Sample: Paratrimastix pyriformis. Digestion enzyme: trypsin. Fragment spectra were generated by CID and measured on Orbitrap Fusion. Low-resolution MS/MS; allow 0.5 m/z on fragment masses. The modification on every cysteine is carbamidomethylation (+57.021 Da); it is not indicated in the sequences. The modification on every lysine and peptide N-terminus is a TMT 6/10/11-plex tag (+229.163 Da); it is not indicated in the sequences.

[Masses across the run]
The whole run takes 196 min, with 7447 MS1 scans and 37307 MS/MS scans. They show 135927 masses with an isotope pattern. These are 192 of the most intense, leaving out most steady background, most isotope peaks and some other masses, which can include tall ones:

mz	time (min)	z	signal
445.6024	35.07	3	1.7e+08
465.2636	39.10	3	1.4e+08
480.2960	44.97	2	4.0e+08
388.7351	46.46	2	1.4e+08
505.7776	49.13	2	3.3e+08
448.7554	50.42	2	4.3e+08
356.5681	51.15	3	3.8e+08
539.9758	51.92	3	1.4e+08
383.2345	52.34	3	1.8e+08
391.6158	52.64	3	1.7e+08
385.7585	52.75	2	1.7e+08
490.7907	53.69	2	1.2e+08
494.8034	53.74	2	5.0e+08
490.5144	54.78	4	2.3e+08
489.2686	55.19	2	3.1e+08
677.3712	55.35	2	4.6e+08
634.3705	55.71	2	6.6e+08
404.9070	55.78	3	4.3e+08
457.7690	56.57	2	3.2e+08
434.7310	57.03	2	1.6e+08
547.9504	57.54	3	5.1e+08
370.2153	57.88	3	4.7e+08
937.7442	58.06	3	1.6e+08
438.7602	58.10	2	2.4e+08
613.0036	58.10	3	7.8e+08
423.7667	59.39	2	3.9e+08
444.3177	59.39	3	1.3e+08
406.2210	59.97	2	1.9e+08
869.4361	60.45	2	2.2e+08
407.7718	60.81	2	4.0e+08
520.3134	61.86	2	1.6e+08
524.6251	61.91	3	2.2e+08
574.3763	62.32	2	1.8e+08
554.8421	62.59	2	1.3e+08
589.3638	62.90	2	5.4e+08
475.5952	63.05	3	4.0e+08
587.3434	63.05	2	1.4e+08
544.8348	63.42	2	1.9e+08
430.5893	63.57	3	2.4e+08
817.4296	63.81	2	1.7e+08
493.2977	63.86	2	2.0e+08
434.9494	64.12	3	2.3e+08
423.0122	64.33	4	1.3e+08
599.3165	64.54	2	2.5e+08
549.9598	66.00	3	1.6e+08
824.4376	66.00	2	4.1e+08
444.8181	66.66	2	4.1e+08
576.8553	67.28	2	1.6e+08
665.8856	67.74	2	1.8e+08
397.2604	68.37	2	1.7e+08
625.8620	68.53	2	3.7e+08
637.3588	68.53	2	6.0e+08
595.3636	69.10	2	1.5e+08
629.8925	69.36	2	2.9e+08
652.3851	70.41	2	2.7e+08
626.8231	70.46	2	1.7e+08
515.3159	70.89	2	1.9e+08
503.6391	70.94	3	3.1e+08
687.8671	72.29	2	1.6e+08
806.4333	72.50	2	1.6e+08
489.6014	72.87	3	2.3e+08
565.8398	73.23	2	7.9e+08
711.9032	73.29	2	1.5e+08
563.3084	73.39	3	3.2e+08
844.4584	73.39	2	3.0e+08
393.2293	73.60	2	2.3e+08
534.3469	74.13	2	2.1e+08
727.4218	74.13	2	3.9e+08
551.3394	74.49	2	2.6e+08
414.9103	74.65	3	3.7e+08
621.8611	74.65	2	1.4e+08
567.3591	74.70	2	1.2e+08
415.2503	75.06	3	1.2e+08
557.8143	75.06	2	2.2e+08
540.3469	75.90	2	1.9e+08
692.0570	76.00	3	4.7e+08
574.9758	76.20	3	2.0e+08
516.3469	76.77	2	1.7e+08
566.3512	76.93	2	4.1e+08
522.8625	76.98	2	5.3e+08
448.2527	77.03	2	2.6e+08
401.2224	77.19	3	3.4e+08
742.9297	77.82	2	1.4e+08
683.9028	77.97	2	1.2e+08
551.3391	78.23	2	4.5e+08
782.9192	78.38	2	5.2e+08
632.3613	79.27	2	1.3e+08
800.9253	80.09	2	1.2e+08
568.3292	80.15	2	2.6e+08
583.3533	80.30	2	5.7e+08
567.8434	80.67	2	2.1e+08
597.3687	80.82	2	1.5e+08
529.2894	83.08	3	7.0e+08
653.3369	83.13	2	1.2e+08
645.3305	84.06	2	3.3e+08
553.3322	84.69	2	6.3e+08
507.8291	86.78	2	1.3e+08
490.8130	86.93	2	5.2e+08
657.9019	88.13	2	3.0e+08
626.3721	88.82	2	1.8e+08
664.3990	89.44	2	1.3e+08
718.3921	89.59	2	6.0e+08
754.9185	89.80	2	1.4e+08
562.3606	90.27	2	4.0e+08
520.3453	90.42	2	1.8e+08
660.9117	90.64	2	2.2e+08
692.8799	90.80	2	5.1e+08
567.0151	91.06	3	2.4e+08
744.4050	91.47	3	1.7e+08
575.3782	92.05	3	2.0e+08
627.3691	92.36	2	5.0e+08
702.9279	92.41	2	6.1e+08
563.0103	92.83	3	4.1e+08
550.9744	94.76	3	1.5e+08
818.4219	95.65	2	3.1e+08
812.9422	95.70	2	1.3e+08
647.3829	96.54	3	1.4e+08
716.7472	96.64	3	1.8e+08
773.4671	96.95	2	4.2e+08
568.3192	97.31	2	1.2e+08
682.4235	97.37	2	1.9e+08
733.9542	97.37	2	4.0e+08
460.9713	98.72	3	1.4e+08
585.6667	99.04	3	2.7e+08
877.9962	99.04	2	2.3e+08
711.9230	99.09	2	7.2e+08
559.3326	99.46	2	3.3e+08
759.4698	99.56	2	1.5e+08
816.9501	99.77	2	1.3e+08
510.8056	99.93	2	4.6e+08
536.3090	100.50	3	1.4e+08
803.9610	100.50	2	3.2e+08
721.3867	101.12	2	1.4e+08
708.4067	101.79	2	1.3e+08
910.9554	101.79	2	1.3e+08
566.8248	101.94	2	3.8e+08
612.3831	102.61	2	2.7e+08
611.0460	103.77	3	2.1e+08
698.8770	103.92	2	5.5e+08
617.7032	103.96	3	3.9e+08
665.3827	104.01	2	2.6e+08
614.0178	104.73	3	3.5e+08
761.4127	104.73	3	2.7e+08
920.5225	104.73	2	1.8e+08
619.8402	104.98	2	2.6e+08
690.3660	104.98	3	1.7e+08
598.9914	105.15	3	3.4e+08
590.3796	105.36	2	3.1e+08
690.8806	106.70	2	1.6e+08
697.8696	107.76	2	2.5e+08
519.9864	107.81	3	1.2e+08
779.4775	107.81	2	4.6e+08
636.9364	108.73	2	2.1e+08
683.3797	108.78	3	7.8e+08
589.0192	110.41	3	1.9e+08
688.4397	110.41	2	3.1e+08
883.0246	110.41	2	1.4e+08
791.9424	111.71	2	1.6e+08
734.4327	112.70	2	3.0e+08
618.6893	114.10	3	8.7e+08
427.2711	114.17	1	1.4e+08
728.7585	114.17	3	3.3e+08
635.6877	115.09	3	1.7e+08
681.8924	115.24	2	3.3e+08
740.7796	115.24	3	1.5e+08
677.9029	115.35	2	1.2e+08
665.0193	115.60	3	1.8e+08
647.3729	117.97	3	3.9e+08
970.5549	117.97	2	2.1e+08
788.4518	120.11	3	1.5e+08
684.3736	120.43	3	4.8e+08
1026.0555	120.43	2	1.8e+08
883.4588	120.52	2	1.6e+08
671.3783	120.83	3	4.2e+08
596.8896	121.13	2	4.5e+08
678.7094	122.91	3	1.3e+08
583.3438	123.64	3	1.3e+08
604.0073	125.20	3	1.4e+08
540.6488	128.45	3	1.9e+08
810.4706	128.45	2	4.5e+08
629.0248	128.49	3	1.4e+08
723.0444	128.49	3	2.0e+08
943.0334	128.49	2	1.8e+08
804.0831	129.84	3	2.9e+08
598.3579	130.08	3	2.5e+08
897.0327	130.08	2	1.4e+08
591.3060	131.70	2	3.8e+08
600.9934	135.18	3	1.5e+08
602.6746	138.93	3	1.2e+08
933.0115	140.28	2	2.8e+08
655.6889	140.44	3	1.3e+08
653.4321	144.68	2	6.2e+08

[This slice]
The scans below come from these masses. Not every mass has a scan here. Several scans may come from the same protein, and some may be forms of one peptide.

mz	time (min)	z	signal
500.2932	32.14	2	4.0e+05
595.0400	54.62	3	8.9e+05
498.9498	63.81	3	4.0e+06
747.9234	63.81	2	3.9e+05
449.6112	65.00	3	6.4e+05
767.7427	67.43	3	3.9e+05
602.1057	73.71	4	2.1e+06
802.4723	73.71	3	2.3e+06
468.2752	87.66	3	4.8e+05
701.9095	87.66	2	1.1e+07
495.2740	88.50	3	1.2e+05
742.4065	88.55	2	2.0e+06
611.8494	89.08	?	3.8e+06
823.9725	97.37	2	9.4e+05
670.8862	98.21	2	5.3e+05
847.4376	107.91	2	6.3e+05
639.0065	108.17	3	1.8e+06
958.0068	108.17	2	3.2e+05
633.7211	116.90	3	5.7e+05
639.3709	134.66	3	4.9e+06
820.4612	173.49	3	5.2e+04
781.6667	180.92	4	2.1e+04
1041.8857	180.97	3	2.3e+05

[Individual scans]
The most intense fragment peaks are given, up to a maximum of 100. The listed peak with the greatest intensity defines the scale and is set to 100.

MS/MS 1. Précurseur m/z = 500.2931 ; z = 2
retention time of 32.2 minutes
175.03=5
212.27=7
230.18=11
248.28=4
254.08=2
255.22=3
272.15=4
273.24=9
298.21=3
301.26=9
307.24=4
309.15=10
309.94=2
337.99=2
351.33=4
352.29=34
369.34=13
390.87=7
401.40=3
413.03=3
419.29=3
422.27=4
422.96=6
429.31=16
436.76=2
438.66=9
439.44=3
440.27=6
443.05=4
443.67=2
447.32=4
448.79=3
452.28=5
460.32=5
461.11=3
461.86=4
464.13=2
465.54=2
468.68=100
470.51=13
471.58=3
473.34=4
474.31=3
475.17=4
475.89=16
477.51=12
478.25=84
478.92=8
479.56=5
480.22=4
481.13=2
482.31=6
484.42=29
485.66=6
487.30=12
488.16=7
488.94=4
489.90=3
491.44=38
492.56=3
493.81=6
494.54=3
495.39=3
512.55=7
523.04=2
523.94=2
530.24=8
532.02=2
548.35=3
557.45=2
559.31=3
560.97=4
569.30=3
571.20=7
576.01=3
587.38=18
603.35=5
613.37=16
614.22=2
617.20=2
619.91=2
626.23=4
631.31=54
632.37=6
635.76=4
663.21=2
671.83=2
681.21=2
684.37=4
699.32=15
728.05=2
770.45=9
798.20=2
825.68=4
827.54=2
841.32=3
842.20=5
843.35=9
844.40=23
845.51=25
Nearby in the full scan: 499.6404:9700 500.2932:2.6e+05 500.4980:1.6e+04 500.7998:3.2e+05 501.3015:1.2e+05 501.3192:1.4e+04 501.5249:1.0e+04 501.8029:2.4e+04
Fragment assignments:
* 272.15 = y(2)
* 369.34 = y(3)
* 470.51 = y(4)
* 699.32 = y(6)
* 301.26 = b(1)
* 429.31 = b(2)
* 631.31 = b(4)
* 352.29 = y(3)-NH3
* 452.28 = y(4)-H2O
* 613.37 = b(4)-H2O
* 273.24 = a(1)
* 401.40 = a(2)
* 491.44 = precursor-H2O^2
* 471.58 = y(4) iso1
* 614.22 = b(4)-H2O iso1
* 632.37 = b(4) iso1
Leading candidate: AQTTPPR (prob. 99%)

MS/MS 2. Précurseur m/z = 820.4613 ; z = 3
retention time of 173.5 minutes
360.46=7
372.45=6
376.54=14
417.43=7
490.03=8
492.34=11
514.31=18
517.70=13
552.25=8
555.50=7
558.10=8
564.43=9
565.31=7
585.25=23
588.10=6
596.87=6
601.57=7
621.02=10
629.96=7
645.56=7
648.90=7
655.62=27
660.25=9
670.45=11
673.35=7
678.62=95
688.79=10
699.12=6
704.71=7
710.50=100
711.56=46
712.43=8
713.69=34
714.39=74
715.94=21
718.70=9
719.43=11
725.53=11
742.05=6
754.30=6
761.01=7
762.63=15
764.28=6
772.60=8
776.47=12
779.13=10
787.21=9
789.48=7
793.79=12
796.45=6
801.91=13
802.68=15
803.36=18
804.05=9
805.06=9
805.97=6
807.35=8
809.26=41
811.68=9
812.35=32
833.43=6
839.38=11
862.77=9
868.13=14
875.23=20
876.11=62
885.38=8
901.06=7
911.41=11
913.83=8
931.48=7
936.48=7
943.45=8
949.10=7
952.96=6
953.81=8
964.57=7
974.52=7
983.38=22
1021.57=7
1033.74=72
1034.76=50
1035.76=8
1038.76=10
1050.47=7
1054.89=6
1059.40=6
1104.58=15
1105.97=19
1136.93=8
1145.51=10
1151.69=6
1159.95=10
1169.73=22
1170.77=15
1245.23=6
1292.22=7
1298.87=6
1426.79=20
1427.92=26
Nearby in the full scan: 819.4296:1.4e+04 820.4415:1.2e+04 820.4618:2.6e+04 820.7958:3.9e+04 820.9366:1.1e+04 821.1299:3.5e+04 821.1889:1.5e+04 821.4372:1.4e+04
Fragment assignments:
* 417.43 = y(3)
* 514.31 = y(4)
* 710.50 = y(6)
* 1033.74 = y(9)
* 1169.73 = b(10)
* 585.25 = b(10)^2
* 678.62 = b(11)^2
* 1426.79 = b(12)
* 713.69 = b(12)^2
* 762.63 = b(13)^2
* 1151.69 = b(10)-H2O
* 964.57 = b(17)-H2O^2
* 711.56 = y(6) iso1
* 1034.76 = y(9) iso1
* 1170.77 = b(10) iso1
Leading candidate: TGVAEGPAAWWAPLLPVPLER (prob. 90%)

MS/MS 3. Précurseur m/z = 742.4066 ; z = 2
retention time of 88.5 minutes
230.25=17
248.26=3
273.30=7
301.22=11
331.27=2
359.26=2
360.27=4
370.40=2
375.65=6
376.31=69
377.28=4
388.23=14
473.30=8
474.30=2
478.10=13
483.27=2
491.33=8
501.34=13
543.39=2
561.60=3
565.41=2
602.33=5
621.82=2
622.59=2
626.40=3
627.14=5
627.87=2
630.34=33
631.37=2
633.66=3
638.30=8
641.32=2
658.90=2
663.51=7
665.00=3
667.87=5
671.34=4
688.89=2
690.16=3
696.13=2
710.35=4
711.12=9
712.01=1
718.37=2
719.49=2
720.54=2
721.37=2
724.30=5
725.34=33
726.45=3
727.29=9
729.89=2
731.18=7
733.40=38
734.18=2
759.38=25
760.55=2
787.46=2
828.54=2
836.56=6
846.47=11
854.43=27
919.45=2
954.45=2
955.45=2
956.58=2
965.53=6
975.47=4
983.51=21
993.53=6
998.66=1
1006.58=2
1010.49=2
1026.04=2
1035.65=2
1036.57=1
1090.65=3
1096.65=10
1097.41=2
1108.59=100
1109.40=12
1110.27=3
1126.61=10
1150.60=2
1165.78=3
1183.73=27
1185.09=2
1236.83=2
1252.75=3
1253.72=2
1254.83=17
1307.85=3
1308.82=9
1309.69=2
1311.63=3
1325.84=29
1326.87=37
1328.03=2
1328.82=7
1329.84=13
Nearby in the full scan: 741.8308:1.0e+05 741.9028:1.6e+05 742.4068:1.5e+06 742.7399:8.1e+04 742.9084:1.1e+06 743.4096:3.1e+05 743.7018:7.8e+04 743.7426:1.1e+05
Fragment assignments:
* 376.31 = y(1)
* 491.33 = y(2)
* 638.30 = y(3)
* 725.34 = y(4)
* 854.43 = y(5)
* 983.51 = y(6)
* 1096.65 = y(7)
* 1183.73 = y(8)
* 301.22 = b(1)
* 388.23 = b(2)
* 501.34 = b(3)
* 630.34 = b(4)
* 759.38 = b(5)
* 846.47 = b(6)
* 993.53 = b(7)
* 1108.59 = b(8)
* 359.26 = y(1)-NH3
* 828.54 = b(6)-H2O
* 975.47 = b(7)-H2O
* 1090.65 = b(8)-H2O
* 273.30 = a(1)
* 360.27 = a(2)
* 733.40 = precursor-H2O^2
* 377.28 = y(1) iso1
* 631.37 = b(4) iso1
* 726.45 = y(4) iso1
* 760.55 = b(5) iso1
* 1109.40 = b(8) iso1
Leading candidate: ASLEESFDK (prob. 99%)

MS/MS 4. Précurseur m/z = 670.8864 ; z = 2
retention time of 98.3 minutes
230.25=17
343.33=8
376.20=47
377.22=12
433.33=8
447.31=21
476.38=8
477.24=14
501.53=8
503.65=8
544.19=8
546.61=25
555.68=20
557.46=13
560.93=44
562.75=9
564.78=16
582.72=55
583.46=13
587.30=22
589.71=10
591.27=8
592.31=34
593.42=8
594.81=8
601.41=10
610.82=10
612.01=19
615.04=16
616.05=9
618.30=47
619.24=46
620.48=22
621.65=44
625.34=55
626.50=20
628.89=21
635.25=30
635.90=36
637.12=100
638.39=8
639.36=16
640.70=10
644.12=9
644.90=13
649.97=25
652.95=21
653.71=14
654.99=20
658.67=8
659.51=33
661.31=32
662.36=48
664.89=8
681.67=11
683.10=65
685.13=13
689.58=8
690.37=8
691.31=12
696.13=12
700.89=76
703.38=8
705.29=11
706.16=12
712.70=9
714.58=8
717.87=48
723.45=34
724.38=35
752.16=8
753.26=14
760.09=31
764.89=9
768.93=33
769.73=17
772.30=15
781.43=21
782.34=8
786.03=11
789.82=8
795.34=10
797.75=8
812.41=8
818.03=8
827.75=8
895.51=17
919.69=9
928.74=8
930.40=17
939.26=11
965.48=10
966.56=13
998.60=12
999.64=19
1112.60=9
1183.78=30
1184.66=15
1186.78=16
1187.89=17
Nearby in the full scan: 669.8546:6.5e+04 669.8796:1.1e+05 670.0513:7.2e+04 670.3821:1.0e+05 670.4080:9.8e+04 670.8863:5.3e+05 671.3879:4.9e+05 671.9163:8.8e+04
Fragment assignments:
* 376.20 = y(1)
* 447.31 = y(2)
* 723.45 = y(4)
* 998.60 = y(6)
* 343.33 = b(1)
* 618.30 = b(3)
* 781.43 = b(4)
* 965.48 = b(6)
* 377.22 = y(1) iso1
* 782.34 = b(4) iso1
Leading candidate: ICDYLAK (prob. 90%)

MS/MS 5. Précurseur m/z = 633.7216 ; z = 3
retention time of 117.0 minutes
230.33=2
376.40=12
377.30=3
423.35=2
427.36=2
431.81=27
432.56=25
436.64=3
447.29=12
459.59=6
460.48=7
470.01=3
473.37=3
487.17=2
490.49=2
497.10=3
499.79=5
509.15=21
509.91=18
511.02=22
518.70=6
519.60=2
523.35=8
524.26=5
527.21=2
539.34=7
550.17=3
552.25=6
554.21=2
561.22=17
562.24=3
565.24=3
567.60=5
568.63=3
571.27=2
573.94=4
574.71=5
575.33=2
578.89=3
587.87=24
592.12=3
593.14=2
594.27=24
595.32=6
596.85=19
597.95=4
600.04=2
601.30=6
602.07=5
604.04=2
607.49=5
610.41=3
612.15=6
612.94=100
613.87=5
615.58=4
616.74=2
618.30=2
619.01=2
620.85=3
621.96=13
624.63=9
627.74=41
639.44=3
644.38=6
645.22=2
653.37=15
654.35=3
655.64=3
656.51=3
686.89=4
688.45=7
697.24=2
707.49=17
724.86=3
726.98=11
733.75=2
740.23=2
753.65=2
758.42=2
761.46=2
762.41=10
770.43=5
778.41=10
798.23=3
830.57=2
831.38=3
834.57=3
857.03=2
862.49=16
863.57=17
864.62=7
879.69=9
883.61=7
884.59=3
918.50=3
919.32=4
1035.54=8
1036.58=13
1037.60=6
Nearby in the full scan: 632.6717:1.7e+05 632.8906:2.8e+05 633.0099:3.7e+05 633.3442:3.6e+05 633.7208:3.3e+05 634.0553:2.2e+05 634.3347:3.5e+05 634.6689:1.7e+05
Fragment assignments:
* 376.40 = y(1)
* 447.29 = y(2)
* 594.27 = y(3)
* 707.49 = y(4)
* 778.41 = y(5)
* 879.69 = y(6)
* 509.15 = y(7)^2
* 656.51 = b(4)
* 770.43 = b(5)
* 883.61 = b(6)
* 511.02 = b(7)^2
* 561.22 = b(8)^2
* 596.85 = b(9)^2
* 653.37 = b(10)^2
* 726.98 = b(11)^2
* 762.41 = b(12)^2
* 862.49 = y(6)-NH3
* 587.87 = b(9)-H2O^2
* 627.74 = precursor-H2O^3
* 377.30 = y(1) iso1
* 595.32 = y(3) iso1
* 884.59 = b(6) iso1
Leading candidate: ALIENLHTAIFAK (prob. 99%)

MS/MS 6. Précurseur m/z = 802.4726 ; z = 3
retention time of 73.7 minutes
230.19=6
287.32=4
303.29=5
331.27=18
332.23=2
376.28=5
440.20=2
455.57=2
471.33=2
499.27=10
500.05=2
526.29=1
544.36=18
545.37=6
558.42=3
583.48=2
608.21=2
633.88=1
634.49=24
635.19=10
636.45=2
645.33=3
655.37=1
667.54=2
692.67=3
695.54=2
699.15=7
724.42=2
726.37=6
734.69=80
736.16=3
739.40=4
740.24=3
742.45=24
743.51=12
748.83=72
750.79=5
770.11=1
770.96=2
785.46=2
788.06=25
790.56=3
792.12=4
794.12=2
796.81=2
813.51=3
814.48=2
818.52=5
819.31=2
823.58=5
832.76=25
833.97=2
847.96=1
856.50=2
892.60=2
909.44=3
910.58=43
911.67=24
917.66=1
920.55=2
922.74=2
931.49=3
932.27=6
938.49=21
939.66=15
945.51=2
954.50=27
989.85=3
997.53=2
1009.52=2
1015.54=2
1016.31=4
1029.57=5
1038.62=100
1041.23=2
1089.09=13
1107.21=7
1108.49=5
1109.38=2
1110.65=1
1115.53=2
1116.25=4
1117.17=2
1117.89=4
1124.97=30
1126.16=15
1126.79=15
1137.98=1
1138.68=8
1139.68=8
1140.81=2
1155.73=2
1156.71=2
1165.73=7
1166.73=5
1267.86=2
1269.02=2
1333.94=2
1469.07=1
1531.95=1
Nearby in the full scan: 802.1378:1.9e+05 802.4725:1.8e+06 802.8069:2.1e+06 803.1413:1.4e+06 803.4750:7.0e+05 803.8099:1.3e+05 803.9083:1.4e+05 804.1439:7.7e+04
Fragment assignments:
* 376.28 = y(1)
* 544.36 = y(3)
* 645.33 = y(4)
* 742.45 = y(5)
* 813.51 = y(6)
* 910.58 = y(7)
* 1267.86 = y(8)
* 634.49 = y(8)^2
* 699.15 = y(9)^2
* 734.69 = y(10)^2
* 792.12 = y(11)^2
* 954.50 = y(14)^2
* 989.85 = y(15)^2
* 331.27 = b(1)
* 499.27 = b(3)
* 695.54 = b(5)
* 938.49 = b(7)
* 1009.52 = b(8)
* 1138.68 = b(9)
* 748.83 = b(10)^2
* 832.76 = b(12)^2
* 931.49 = b(14)^2
* 739.40 = b(10)-H2O^2
* 788.06 = b(11)-H2O^2
* 303.29 = a(1)
* 545.37 = y(3) iso1
* 743.51 = y(5) iso1
* 814.48 = y(6) iso1
* 911.67 = y(7) iso1
* 939.66 = b(7) iso1
* 1269.02 = y(8) iso1
Leading candidate: TPAPVQDAEKPAPTPAK (prob. 99%)

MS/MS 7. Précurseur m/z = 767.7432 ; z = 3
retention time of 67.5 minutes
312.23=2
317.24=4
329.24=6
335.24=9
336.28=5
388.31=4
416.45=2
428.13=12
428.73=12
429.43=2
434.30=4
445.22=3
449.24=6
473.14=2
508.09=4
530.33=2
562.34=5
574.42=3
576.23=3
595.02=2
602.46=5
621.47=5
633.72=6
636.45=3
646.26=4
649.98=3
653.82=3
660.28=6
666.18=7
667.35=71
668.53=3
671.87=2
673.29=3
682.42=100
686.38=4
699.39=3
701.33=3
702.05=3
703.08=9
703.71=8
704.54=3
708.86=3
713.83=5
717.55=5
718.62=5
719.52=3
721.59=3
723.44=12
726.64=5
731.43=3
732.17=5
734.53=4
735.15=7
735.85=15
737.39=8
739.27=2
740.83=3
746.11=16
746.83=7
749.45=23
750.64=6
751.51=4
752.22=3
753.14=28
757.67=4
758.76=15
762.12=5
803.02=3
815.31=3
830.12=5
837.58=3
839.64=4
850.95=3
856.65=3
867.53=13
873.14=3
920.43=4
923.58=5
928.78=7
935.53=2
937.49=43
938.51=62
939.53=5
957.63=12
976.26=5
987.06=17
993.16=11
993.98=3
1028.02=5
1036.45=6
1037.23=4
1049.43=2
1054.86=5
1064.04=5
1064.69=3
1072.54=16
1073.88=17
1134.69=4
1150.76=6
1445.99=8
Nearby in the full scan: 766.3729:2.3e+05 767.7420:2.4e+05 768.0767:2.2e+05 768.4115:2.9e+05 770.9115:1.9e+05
Fragment assignments:
* 329.24 = y(3)
* 428.13 = y(4)
* 699.39 = y(7)
* 867.53 = y(9)
* 938.51 = y(10)
* 1150.76 = y(12)
* 723.44 = y(15)^2
* 830.12 = y(17)^2
* 957.63 = y(20)^2
* 993.16 = y(21)^2
* 317.24 = b(1)
* 388.31 = b(2)
* 445.22 = b(3)
* 856.65 = b(7)
* 428.73 = b(7)^2
* 937.49 = b(18)^2
* 987.06 = b(19)^2
* 939.53 = y(10) iso1
Leading candidate: SAGPTGRPPTPDAPAAAEVPGR (prob. 99%)

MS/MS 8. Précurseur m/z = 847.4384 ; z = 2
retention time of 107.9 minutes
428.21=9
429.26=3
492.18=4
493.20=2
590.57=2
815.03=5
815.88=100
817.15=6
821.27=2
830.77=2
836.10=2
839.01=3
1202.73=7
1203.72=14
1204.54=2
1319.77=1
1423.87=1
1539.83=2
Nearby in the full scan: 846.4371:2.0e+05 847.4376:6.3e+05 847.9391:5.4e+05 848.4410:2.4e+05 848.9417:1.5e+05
Fragment assignments:
* 1202.73 = y(9)
* 492.18 = b(2)
* 493.20 = b(2) iso1
Leading candidate: M[+15.9949]DPSGFFAGYK (prob. 60%)

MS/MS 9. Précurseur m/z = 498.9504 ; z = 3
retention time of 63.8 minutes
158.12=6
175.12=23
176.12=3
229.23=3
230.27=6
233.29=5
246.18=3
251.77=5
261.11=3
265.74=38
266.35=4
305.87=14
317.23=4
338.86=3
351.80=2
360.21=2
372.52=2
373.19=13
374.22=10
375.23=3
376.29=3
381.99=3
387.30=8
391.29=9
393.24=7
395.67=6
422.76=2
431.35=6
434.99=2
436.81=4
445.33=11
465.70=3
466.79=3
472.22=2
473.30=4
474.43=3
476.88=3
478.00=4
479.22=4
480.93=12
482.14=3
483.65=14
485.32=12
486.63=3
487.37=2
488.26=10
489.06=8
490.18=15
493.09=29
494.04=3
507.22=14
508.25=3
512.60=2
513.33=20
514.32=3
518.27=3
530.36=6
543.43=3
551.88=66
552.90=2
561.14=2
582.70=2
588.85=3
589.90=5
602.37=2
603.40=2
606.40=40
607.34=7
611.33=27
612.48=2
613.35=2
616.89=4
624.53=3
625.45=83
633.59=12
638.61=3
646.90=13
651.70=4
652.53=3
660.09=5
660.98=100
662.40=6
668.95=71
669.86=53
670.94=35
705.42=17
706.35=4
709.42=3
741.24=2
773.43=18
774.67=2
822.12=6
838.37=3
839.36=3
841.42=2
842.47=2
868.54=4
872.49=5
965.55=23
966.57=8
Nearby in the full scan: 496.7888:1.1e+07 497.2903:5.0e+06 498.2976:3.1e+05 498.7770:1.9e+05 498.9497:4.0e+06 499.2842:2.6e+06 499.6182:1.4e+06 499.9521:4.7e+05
Fragment assignments:
* 175.12 = y(1)
* 246.18 = y(2)
* 393.24 = y(3)
* 507.22 = y(4)
* 606.40 = y(5)
* 705.42 = y(6)
* 868.54 = y(7)
* 965.55 = y(8)
* 483.65 = y(8)^2
* 317.23 = b(1)
* 530.36 = b(3)
* 265.74 = b(3)^2
* 445.33 = b(6)^2
* 551.88 = b(8)^2
* 625.45 = b(9)^2
* 660.98 = b(10)^2
* 158.12 = y(1)-NH3
* 490.18 = y(4)-NH3
* 513.33 = b(3)-NH3
* 773.43 = b(5)-NH3
* 493.09 = precursor-H2O^3
* 508.25 = y(4) iso1
* 514.32 = b(3)-NH3 iso1
* 607.34 = y(5) iso1
* 706.35 = y(6) iso1
* 966.57 = y(8) iso1
Leading candidate: SGRPYVVNFAR (prob. 99%)

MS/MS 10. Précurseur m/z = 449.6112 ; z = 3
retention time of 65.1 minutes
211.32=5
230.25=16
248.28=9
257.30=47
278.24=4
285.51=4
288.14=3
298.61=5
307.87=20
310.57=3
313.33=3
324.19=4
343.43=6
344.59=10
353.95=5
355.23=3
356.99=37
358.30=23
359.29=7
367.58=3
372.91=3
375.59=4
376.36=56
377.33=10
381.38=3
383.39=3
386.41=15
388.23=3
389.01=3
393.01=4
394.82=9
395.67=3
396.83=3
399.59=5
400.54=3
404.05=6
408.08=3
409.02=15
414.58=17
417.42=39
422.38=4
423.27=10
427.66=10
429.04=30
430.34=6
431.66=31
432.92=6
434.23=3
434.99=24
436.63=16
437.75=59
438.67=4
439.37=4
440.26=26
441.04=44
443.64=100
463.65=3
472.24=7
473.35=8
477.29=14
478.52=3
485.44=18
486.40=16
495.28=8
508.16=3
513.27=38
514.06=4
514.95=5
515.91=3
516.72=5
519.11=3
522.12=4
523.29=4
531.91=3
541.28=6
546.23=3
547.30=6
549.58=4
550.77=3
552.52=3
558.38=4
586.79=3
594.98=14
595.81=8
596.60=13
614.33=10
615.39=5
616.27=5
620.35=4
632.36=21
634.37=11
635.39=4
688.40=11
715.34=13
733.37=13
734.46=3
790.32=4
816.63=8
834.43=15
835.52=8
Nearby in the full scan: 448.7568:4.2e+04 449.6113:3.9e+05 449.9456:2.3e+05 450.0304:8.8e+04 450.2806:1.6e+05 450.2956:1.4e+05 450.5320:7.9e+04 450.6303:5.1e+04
Fragment assignments:
* 376.36 = y(1)
* 513.27 = y(2)
* 257.30 = y(2)^2
* 614.33 = y(3)
* 715.34 = y(4)
* 431.66 = y(5)^2
* 386.41 = b(2)
* 485.44 = b(3)
* 632.36 = b(4)
* 733.37 = b(5)
* 834.43 = b(6)
* 495.28 = y(2)-H2O
* 477.29 = b(7)-H2O^2
* 307.87 = y(3)^2 or b(4)-H2O^2
* 443.64 = precursor-H2O^3
* 377.33 = y(1) iso1
* 615.39 = y(3) iso1
* 734.46 = b(5) iso1
* 835.52 = b(6) iso1
Leading candidate: GVVFTTHK (prob. 98%)

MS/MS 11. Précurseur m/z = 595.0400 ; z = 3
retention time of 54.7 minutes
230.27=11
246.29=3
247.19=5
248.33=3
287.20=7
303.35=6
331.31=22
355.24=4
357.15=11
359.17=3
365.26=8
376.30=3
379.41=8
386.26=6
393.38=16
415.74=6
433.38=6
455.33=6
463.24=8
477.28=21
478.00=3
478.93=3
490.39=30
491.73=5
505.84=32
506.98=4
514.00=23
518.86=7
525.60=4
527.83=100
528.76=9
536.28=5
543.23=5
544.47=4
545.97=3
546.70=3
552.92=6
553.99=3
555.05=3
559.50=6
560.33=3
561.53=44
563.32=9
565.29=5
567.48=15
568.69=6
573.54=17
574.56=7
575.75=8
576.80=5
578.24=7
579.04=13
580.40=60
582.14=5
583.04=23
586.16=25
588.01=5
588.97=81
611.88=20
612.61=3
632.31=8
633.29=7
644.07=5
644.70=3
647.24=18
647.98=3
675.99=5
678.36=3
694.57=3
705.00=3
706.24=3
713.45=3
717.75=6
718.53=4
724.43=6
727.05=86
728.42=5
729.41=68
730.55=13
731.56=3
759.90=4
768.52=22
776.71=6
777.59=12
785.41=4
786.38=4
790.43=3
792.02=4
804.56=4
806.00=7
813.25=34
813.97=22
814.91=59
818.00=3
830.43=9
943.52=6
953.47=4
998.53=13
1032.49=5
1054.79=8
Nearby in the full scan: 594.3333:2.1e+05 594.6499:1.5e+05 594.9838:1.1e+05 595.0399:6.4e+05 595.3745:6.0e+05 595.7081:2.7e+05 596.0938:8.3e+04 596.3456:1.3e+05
Fragment assignments:
* 376.30 = y(1)
* 433.38 = y(2)
* 490.39 = y(3)
* 561.53 = y(4)
* 729.41 = y(6)
* 365.26 = y(6)^2
* 830.43 = y(7)
* 998.53 = y(9)
* 727.05 = y(11)^2
* 331.31 = b(1)
* 393.38 = b(3)^2
* 477.28 = b(5)^2
* 1054.79 = b(6)
* 527.83 = b(6)^2
* 611.88 = b(8)^2
* 768.52 = b(3)-NH3
* 567.48 = b(7)-H2O^2
* 588.97 = precursor-H2O^3
* 730.55 = y(6) iso1
Leading candidate: TPKPATPAAGGK (prob. 99%)

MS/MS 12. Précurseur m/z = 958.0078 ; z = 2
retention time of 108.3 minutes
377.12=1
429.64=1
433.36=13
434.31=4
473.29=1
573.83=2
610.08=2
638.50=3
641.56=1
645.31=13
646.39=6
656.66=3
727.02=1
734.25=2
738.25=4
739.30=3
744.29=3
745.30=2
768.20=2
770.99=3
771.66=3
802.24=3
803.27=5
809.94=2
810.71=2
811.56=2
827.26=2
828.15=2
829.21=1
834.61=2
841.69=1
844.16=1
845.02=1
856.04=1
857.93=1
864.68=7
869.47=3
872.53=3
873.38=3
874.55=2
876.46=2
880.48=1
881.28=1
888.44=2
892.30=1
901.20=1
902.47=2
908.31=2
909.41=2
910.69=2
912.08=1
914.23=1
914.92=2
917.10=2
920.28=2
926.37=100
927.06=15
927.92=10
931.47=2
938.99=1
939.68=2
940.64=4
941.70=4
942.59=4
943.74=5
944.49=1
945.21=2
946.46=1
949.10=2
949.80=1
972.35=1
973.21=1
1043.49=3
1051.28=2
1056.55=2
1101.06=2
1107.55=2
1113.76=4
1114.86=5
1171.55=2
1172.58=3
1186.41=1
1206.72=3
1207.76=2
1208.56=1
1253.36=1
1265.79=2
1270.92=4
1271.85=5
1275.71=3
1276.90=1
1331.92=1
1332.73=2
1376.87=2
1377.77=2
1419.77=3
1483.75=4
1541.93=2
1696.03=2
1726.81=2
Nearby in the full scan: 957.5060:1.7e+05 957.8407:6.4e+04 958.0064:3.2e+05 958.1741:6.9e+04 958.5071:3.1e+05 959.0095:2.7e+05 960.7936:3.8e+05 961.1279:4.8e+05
Fragment assignments:
* 433.36 = y(2)
* 645.31 = y(4)
* 872.53 = y(6)
* 943.74 = y(7)
* 1113.76 = y(9)
* 802.24 = b(4)
* 873.38 = b(5)
* 1043.49 = b(7)
* 949.10 = precursor-H2O^2
* 434.31 = y(2) iso1
* 646.39 = y(4) iso1
* 874.55 = b(5) iso1
Leading candidate: M[+15.9949]YFDAVAQVPDGK (prob. 99%)

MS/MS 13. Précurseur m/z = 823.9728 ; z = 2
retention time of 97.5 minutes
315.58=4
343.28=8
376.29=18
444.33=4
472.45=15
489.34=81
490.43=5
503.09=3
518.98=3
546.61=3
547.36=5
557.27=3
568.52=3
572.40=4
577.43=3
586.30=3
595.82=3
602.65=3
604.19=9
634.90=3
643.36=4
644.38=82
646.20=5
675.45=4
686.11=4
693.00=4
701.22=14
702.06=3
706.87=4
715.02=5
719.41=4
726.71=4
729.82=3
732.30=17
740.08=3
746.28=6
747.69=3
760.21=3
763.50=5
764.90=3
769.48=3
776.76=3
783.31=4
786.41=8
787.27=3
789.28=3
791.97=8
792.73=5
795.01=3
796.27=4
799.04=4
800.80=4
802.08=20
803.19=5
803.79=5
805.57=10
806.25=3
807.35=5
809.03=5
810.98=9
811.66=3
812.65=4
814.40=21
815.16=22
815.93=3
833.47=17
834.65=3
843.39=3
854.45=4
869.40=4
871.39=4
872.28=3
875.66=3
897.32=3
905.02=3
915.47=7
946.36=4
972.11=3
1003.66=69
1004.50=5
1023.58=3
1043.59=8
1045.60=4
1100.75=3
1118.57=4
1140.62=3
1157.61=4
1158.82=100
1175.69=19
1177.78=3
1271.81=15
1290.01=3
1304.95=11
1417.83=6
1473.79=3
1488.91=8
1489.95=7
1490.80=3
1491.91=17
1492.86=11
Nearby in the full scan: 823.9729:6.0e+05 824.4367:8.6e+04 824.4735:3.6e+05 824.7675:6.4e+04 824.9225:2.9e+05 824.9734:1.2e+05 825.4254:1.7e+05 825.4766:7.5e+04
Fragment assignments:
* 376.29 = y(1)
* 489.34 = y(2)
* 604.19 = y(3)
* 675.45 = y(4)
* 732.30 = y(5)
* 833.47 = y(6)
* 1003.66 = y(8)
* 1118.57 = y(9)
* 1175.69 = y(10)
* 1304.95 = y(11)
* 343.28 = b(1)
* 472.45 = b(2)
* 644.38 = b(4)
* 701.22 = b(5)
* 814.40 = b(6)
* 915.47 = b(7)
* 1043.59 = b(9)
* 1158.82 = b(10)
* 1271.81 = b(11)
* 1157.61 = y(10)-H2O
* 1140.62 = b(10)-H2O
* 444.33 = a(2)
* 786.41 = a(6)
* 815.16 = precursor-H2O^2
* 490.43 = y(2) iso1
* 702.06 = b(5) iso1
* 834.65 = y(6) iso1
* 1004.50 = y(8) iso1
Leading candidate: LEGN[+0.9840]GITGADIK (prob. 99%)

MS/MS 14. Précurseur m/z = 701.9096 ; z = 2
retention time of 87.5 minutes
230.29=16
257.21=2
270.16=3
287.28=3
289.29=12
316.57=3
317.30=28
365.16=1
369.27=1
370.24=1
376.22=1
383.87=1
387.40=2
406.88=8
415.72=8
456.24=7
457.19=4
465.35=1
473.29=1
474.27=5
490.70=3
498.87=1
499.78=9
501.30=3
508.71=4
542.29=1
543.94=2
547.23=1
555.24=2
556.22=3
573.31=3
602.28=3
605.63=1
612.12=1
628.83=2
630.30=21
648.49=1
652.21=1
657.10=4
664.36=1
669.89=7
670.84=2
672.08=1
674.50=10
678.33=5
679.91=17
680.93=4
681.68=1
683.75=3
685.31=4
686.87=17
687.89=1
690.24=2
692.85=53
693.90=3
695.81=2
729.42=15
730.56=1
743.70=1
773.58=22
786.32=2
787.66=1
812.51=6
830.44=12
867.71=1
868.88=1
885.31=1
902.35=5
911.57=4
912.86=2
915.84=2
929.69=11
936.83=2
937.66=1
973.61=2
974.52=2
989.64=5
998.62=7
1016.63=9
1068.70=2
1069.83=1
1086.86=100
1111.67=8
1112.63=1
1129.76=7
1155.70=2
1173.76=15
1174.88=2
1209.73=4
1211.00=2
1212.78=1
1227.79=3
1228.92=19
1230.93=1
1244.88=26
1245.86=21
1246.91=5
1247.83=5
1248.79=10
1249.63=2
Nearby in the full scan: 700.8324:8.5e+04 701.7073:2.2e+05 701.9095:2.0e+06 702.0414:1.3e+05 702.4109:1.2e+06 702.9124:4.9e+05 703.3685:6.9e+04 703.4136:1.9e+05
Fragment assignments:
* 387.40 = y(3)
* 474.27 = y(4)
* 573.31 = y(5)
* 287.28 = y(5)^2
* 674.50 = y(6)
* 773.58 = y(7)
* 989.64 = y(9)
* 1086.86 = y(10)
* 543.94 = y(10)^2
* 317.30 = b(1)
* 501.30 = b(3)
* 630.30 = b(4)
* 729.42 = b(5)
* 830.44 = b(6)
* 929.69 = b(7)
* 1016.63 = b(8)
* 1129.76 = b(9)
* 1228.92 = b(10)
* 257.21 = y(2)-NH3
* 1068.70 = y(10)-H2O
* 812.51 = b(6)-H2O
* 911.57 = b(7)-H2O
* 998.62 = b(8)-H2O
* 1111.67 = b(9)-H2O
* 289.29 = a(1)
* 602.28 = a(4)
* 692.85 = precursor-H2O^2
* 730.56 = b(5) iso1
* 1069.83 = y(10)-H2O iso1
* 1112.63 = b(9)-H2O iso1
Leading candidate: SPSEVTVSLVR (prob. 99%)

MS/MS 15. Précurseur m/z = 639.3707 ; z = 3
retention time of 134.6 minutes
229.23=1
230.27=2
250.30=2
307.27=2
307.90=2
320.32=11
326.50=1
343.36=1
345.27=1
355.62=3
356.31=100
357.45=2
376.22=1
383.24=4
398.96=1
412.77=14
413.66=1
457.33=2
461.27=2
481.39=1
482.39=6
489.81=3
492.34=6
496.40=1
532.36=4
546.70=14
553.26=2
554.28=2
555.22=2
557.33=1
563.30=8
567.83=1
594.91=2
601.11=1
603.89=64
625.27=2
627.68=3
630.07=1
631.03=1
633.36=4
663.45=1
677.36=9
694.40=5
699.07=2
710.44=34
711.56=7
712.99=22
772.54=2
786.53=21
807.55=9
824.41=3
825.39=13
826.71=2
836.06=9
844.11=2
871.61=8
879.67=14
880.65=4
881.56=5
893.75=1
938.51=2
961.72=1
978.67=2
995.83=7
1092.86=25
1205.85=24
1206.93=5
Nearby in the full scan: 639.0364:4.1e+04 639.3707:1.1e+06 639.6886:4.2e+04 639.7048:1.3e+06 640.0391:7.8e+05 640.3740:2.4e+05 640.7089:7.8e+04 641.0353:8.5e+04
Fragment assignments:
* 492.34 = y(4)
* 563.30 = y(5)
* 710.44 = y(6)
* 825.39 = y(7)
* 938.51 = y(8)
* 995.83 = y(9)
* 1092.86 = y(10)
* 1205.85 = y(11)
* 356.31 = b(4)^2
* 412.77 = b(5)^2
* 546.70 = b(8)^2
* 677.36 = b(10)^2
* 712.99 = b(11)^2
* 786.53 = b(12)^2
* 836.06 = b(13)^2
* 871.61 = b(14)^2
* 482.39 = b(2)-NH3
* 807.55 = b(5)-NH3 or y(7)-H2O
Leading candidate: LRPDLPGLDFAFVAR (prob. 99%)

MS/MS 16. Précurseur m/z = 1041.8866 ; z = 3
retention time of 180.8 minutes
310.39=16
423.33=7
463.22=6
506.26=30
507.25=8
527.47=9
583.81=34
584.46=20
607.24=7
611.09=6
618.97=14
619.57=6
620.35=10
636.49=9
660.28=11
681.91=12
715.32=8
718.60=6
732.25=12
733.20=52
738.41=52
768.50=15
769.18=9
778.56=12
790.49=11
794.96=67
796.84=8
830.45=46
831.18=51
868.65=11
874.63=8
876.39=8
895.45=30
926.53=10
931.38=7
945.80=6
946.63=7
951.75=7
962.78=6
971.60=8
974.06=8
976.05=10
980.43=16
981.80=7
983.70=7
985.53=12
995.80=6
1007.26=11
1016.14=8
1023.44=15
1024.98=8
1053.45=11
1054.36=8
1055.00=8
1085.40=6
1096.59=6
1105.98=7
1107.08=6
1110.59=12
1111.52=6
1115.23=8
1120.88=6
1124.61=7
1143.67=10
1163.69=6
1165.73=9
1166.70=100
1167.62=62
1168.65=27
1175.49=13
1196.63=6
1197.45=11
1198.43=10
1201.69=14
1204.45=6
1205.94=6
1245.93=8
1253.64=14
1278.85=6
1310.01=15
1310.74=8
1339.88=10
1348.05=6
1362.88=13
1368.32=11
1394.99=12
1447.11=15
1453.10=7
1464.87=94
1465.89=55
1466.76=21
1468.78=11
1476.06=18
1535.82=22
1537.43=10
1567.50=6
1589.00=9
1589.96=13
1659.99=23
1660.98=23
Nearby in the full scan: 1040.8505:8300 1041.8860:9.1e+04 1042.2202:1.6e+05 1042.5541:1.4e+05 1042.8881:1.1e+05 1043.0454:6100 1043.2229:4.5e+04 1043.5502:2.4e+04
Fragment assignments:
* 506.26 = y(4)
* 310.39 = y(5)^2
* 895.45 = y(7)
* 1023.44 = y(8)
* 1110.59 = y(9)
* 1167.62 = y(10)
* 584.46 = y(10)^2
* 1464.87 = y(13)
* 733.20 = y(13)^2
* 1535.82 = y(14)
* 768.50 = y(14)^2
* 778.56 = b(4)
* 1053.45 = b(6)
* 527.47 = b(6)^2
* 1166.70 = b(7)
* 1362.88 = b(9)
* 738.41 = b(10)^2
* 1589.00 = b(11)
* 794.96 = b(11)^2
* 1659.99 = b(12)
* 830.45 = b(12)^2
* 1115.23 = b(18)^2
* 1196.63 = b(19)^2
* 1310.01 = b(21)^2
* 715.32 = y(6)-NH3
* 507.25 = y(4) iso1
* 1054.36 = b(6) iso1
* 1111.52 = y(9) iso1
* 1168.65 = y(10) iso1
* 1465.89 = y(13) iso1
* 1660.98 = b(12) iso1
Leading candidate: ICFQFQIPVLLAPAEGSQYIIDESR (prob. 99%)

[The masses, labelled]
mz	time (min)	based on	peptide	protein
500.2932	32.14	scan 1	AQTTPPR	Eukaryotic translation initiation factor 3 subunit D (A0ABQ8U1R2)
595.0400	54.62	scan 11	TPKPATPAAGGK	Uncharacterized protein (A0ABQ8UDI0)
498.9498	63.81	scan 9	SGRPYVVNFAR	Phospholipid/glycerol acyltransferase domain-containing protein (A0ABQ8UUR6)
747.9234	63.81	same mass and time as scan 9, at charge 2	SGRPYVVNFAR	Phospholipid/glycerol acyltransferase domain-containing protein (A0ABQ8UUR6)
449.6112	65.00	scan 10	GVVFTTHK	Phospholipid/glycerol acyltransferase domain-containing protein (A0ABQ8UUR6)
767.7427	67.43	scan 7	SAGPTGRPPTPDAPAAAEVPGR	YTH domain-containing protein (A0ABQ8UBP3)
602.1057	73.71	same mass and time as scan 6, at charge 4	TPAPVQDAEKPAPTPAK	Uncharacterized protein (A0ABQ8UDI0)
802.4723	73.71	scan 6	TPAPVQDAEKPAPTPAK	Uncharacterized protein (A0ABQ8UDI0)
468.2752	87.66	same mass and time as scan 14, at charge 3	SPSEVTVSLVR	Vacuolar membrane protease (A0ABQ8UTE9)
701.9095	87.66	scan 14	SPSEVTVSLVR	Vacuolar membrane protease (A0ABQ8UTE9)
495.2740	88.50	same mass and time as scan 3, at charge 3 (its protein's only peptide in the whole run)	ASLEESFDK	Prohibitin (A0ABQ8UEU4) (rests on one peptide)
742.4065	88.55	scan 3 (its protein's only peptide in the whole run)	ASLEESFDK	Prohibitin (A0ABQ8UEU4) (rests on one peptide)
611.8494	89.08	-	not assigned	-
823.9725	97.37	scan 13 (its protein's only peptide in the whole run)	LEGN[+0.9840]GITGADIK	DNA repair protein RAD51 homolog (A0ABQ8UNL1) (rests on one peptide)
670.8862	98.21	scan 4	ICDYLAK	Phospholipid/glycerol acyltransferase domain-containing protein (A0ABQ8UUR6)
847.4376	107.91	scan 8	M[+15.9949]DPSGFFAGYK (uncertain)	Proteasome subunit alpha type-6-B (A0ABQ8UIP3), if the peptide is right
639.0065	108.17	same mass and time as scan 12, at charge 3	M[+15.9949]YFDAVAQVPDGK	Eukaryotic translation initiation factor 3 subunit D (A0ABQ8U1R2)
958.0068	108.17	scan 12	M[+15.9949]YFDAVAQVPDGK	Eukaryotic translation initiation factor 3 subunit D (A0ABQ8U1R2)
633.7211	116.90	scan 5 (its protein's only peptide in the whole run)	ALIENLHTAIFAK	Uncharacterized protein (A0ABQ8ULI4) (rests on one peptide)
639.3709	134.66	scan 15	LRPDLPGLDFAFVAR	Vacuolar membrane protease (A0ABQ8UTE9)
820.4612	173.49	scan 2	TGVAEGPAAWWAPLLPVPLER	YTH domain-containing protein (A0ABQ8UBP3)
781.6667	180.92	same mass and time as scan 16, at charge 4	ICFQFQIPVLLAPAEGSQYIIDESR	Phospholipid/glycerol acyltransferase domain-containing protein (A0ABQ8UUR6)
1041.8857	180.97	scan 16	ICFQFQIPVLLAPAEGSQYIIDESR	Phospholipid/glycerol acyltransferase domain-containing protein (A0ABQ8UUR6)

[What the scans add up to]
- Scans 1 and 12: 2 peptides of Eukaryotic translation initiation factor 3 subunit D (PAPYR_12532, A0ABQ8U1R2). These scans cover residues 170-176 and 478-490 of its 531 residues.
- Scans 2 and 7: 2 peptides of YTH domain-containing protein (PAPYR_9776, A0ABQ8UBP3). These scans cover residues 560-580 and 783-804 of its 941 residues.
- Scans 4, 9, 10 and 16: 4 peptides of Phospholipid/glycerol acyltransferase domain-containing protein (PAPYR_51, A0ABQ8UUR6). These scans cover residues 79-86, 158-164, 193-217 and 223-233 of its 322 residues.
- Scans 6 and 11: 2 peptides of Uncharacterized protein (PAPYR_10294, A0ABQ8UDI0). These scans cover residues 120-131 and 216-232 of its 367 residues.
- Scans 14 and 15: 2 peptides of Vacuolar membrane protease (PAPYR_1051, A0ABQ8UTE9). These scans cover residues 264-278 and 721-731 of its 895 residues.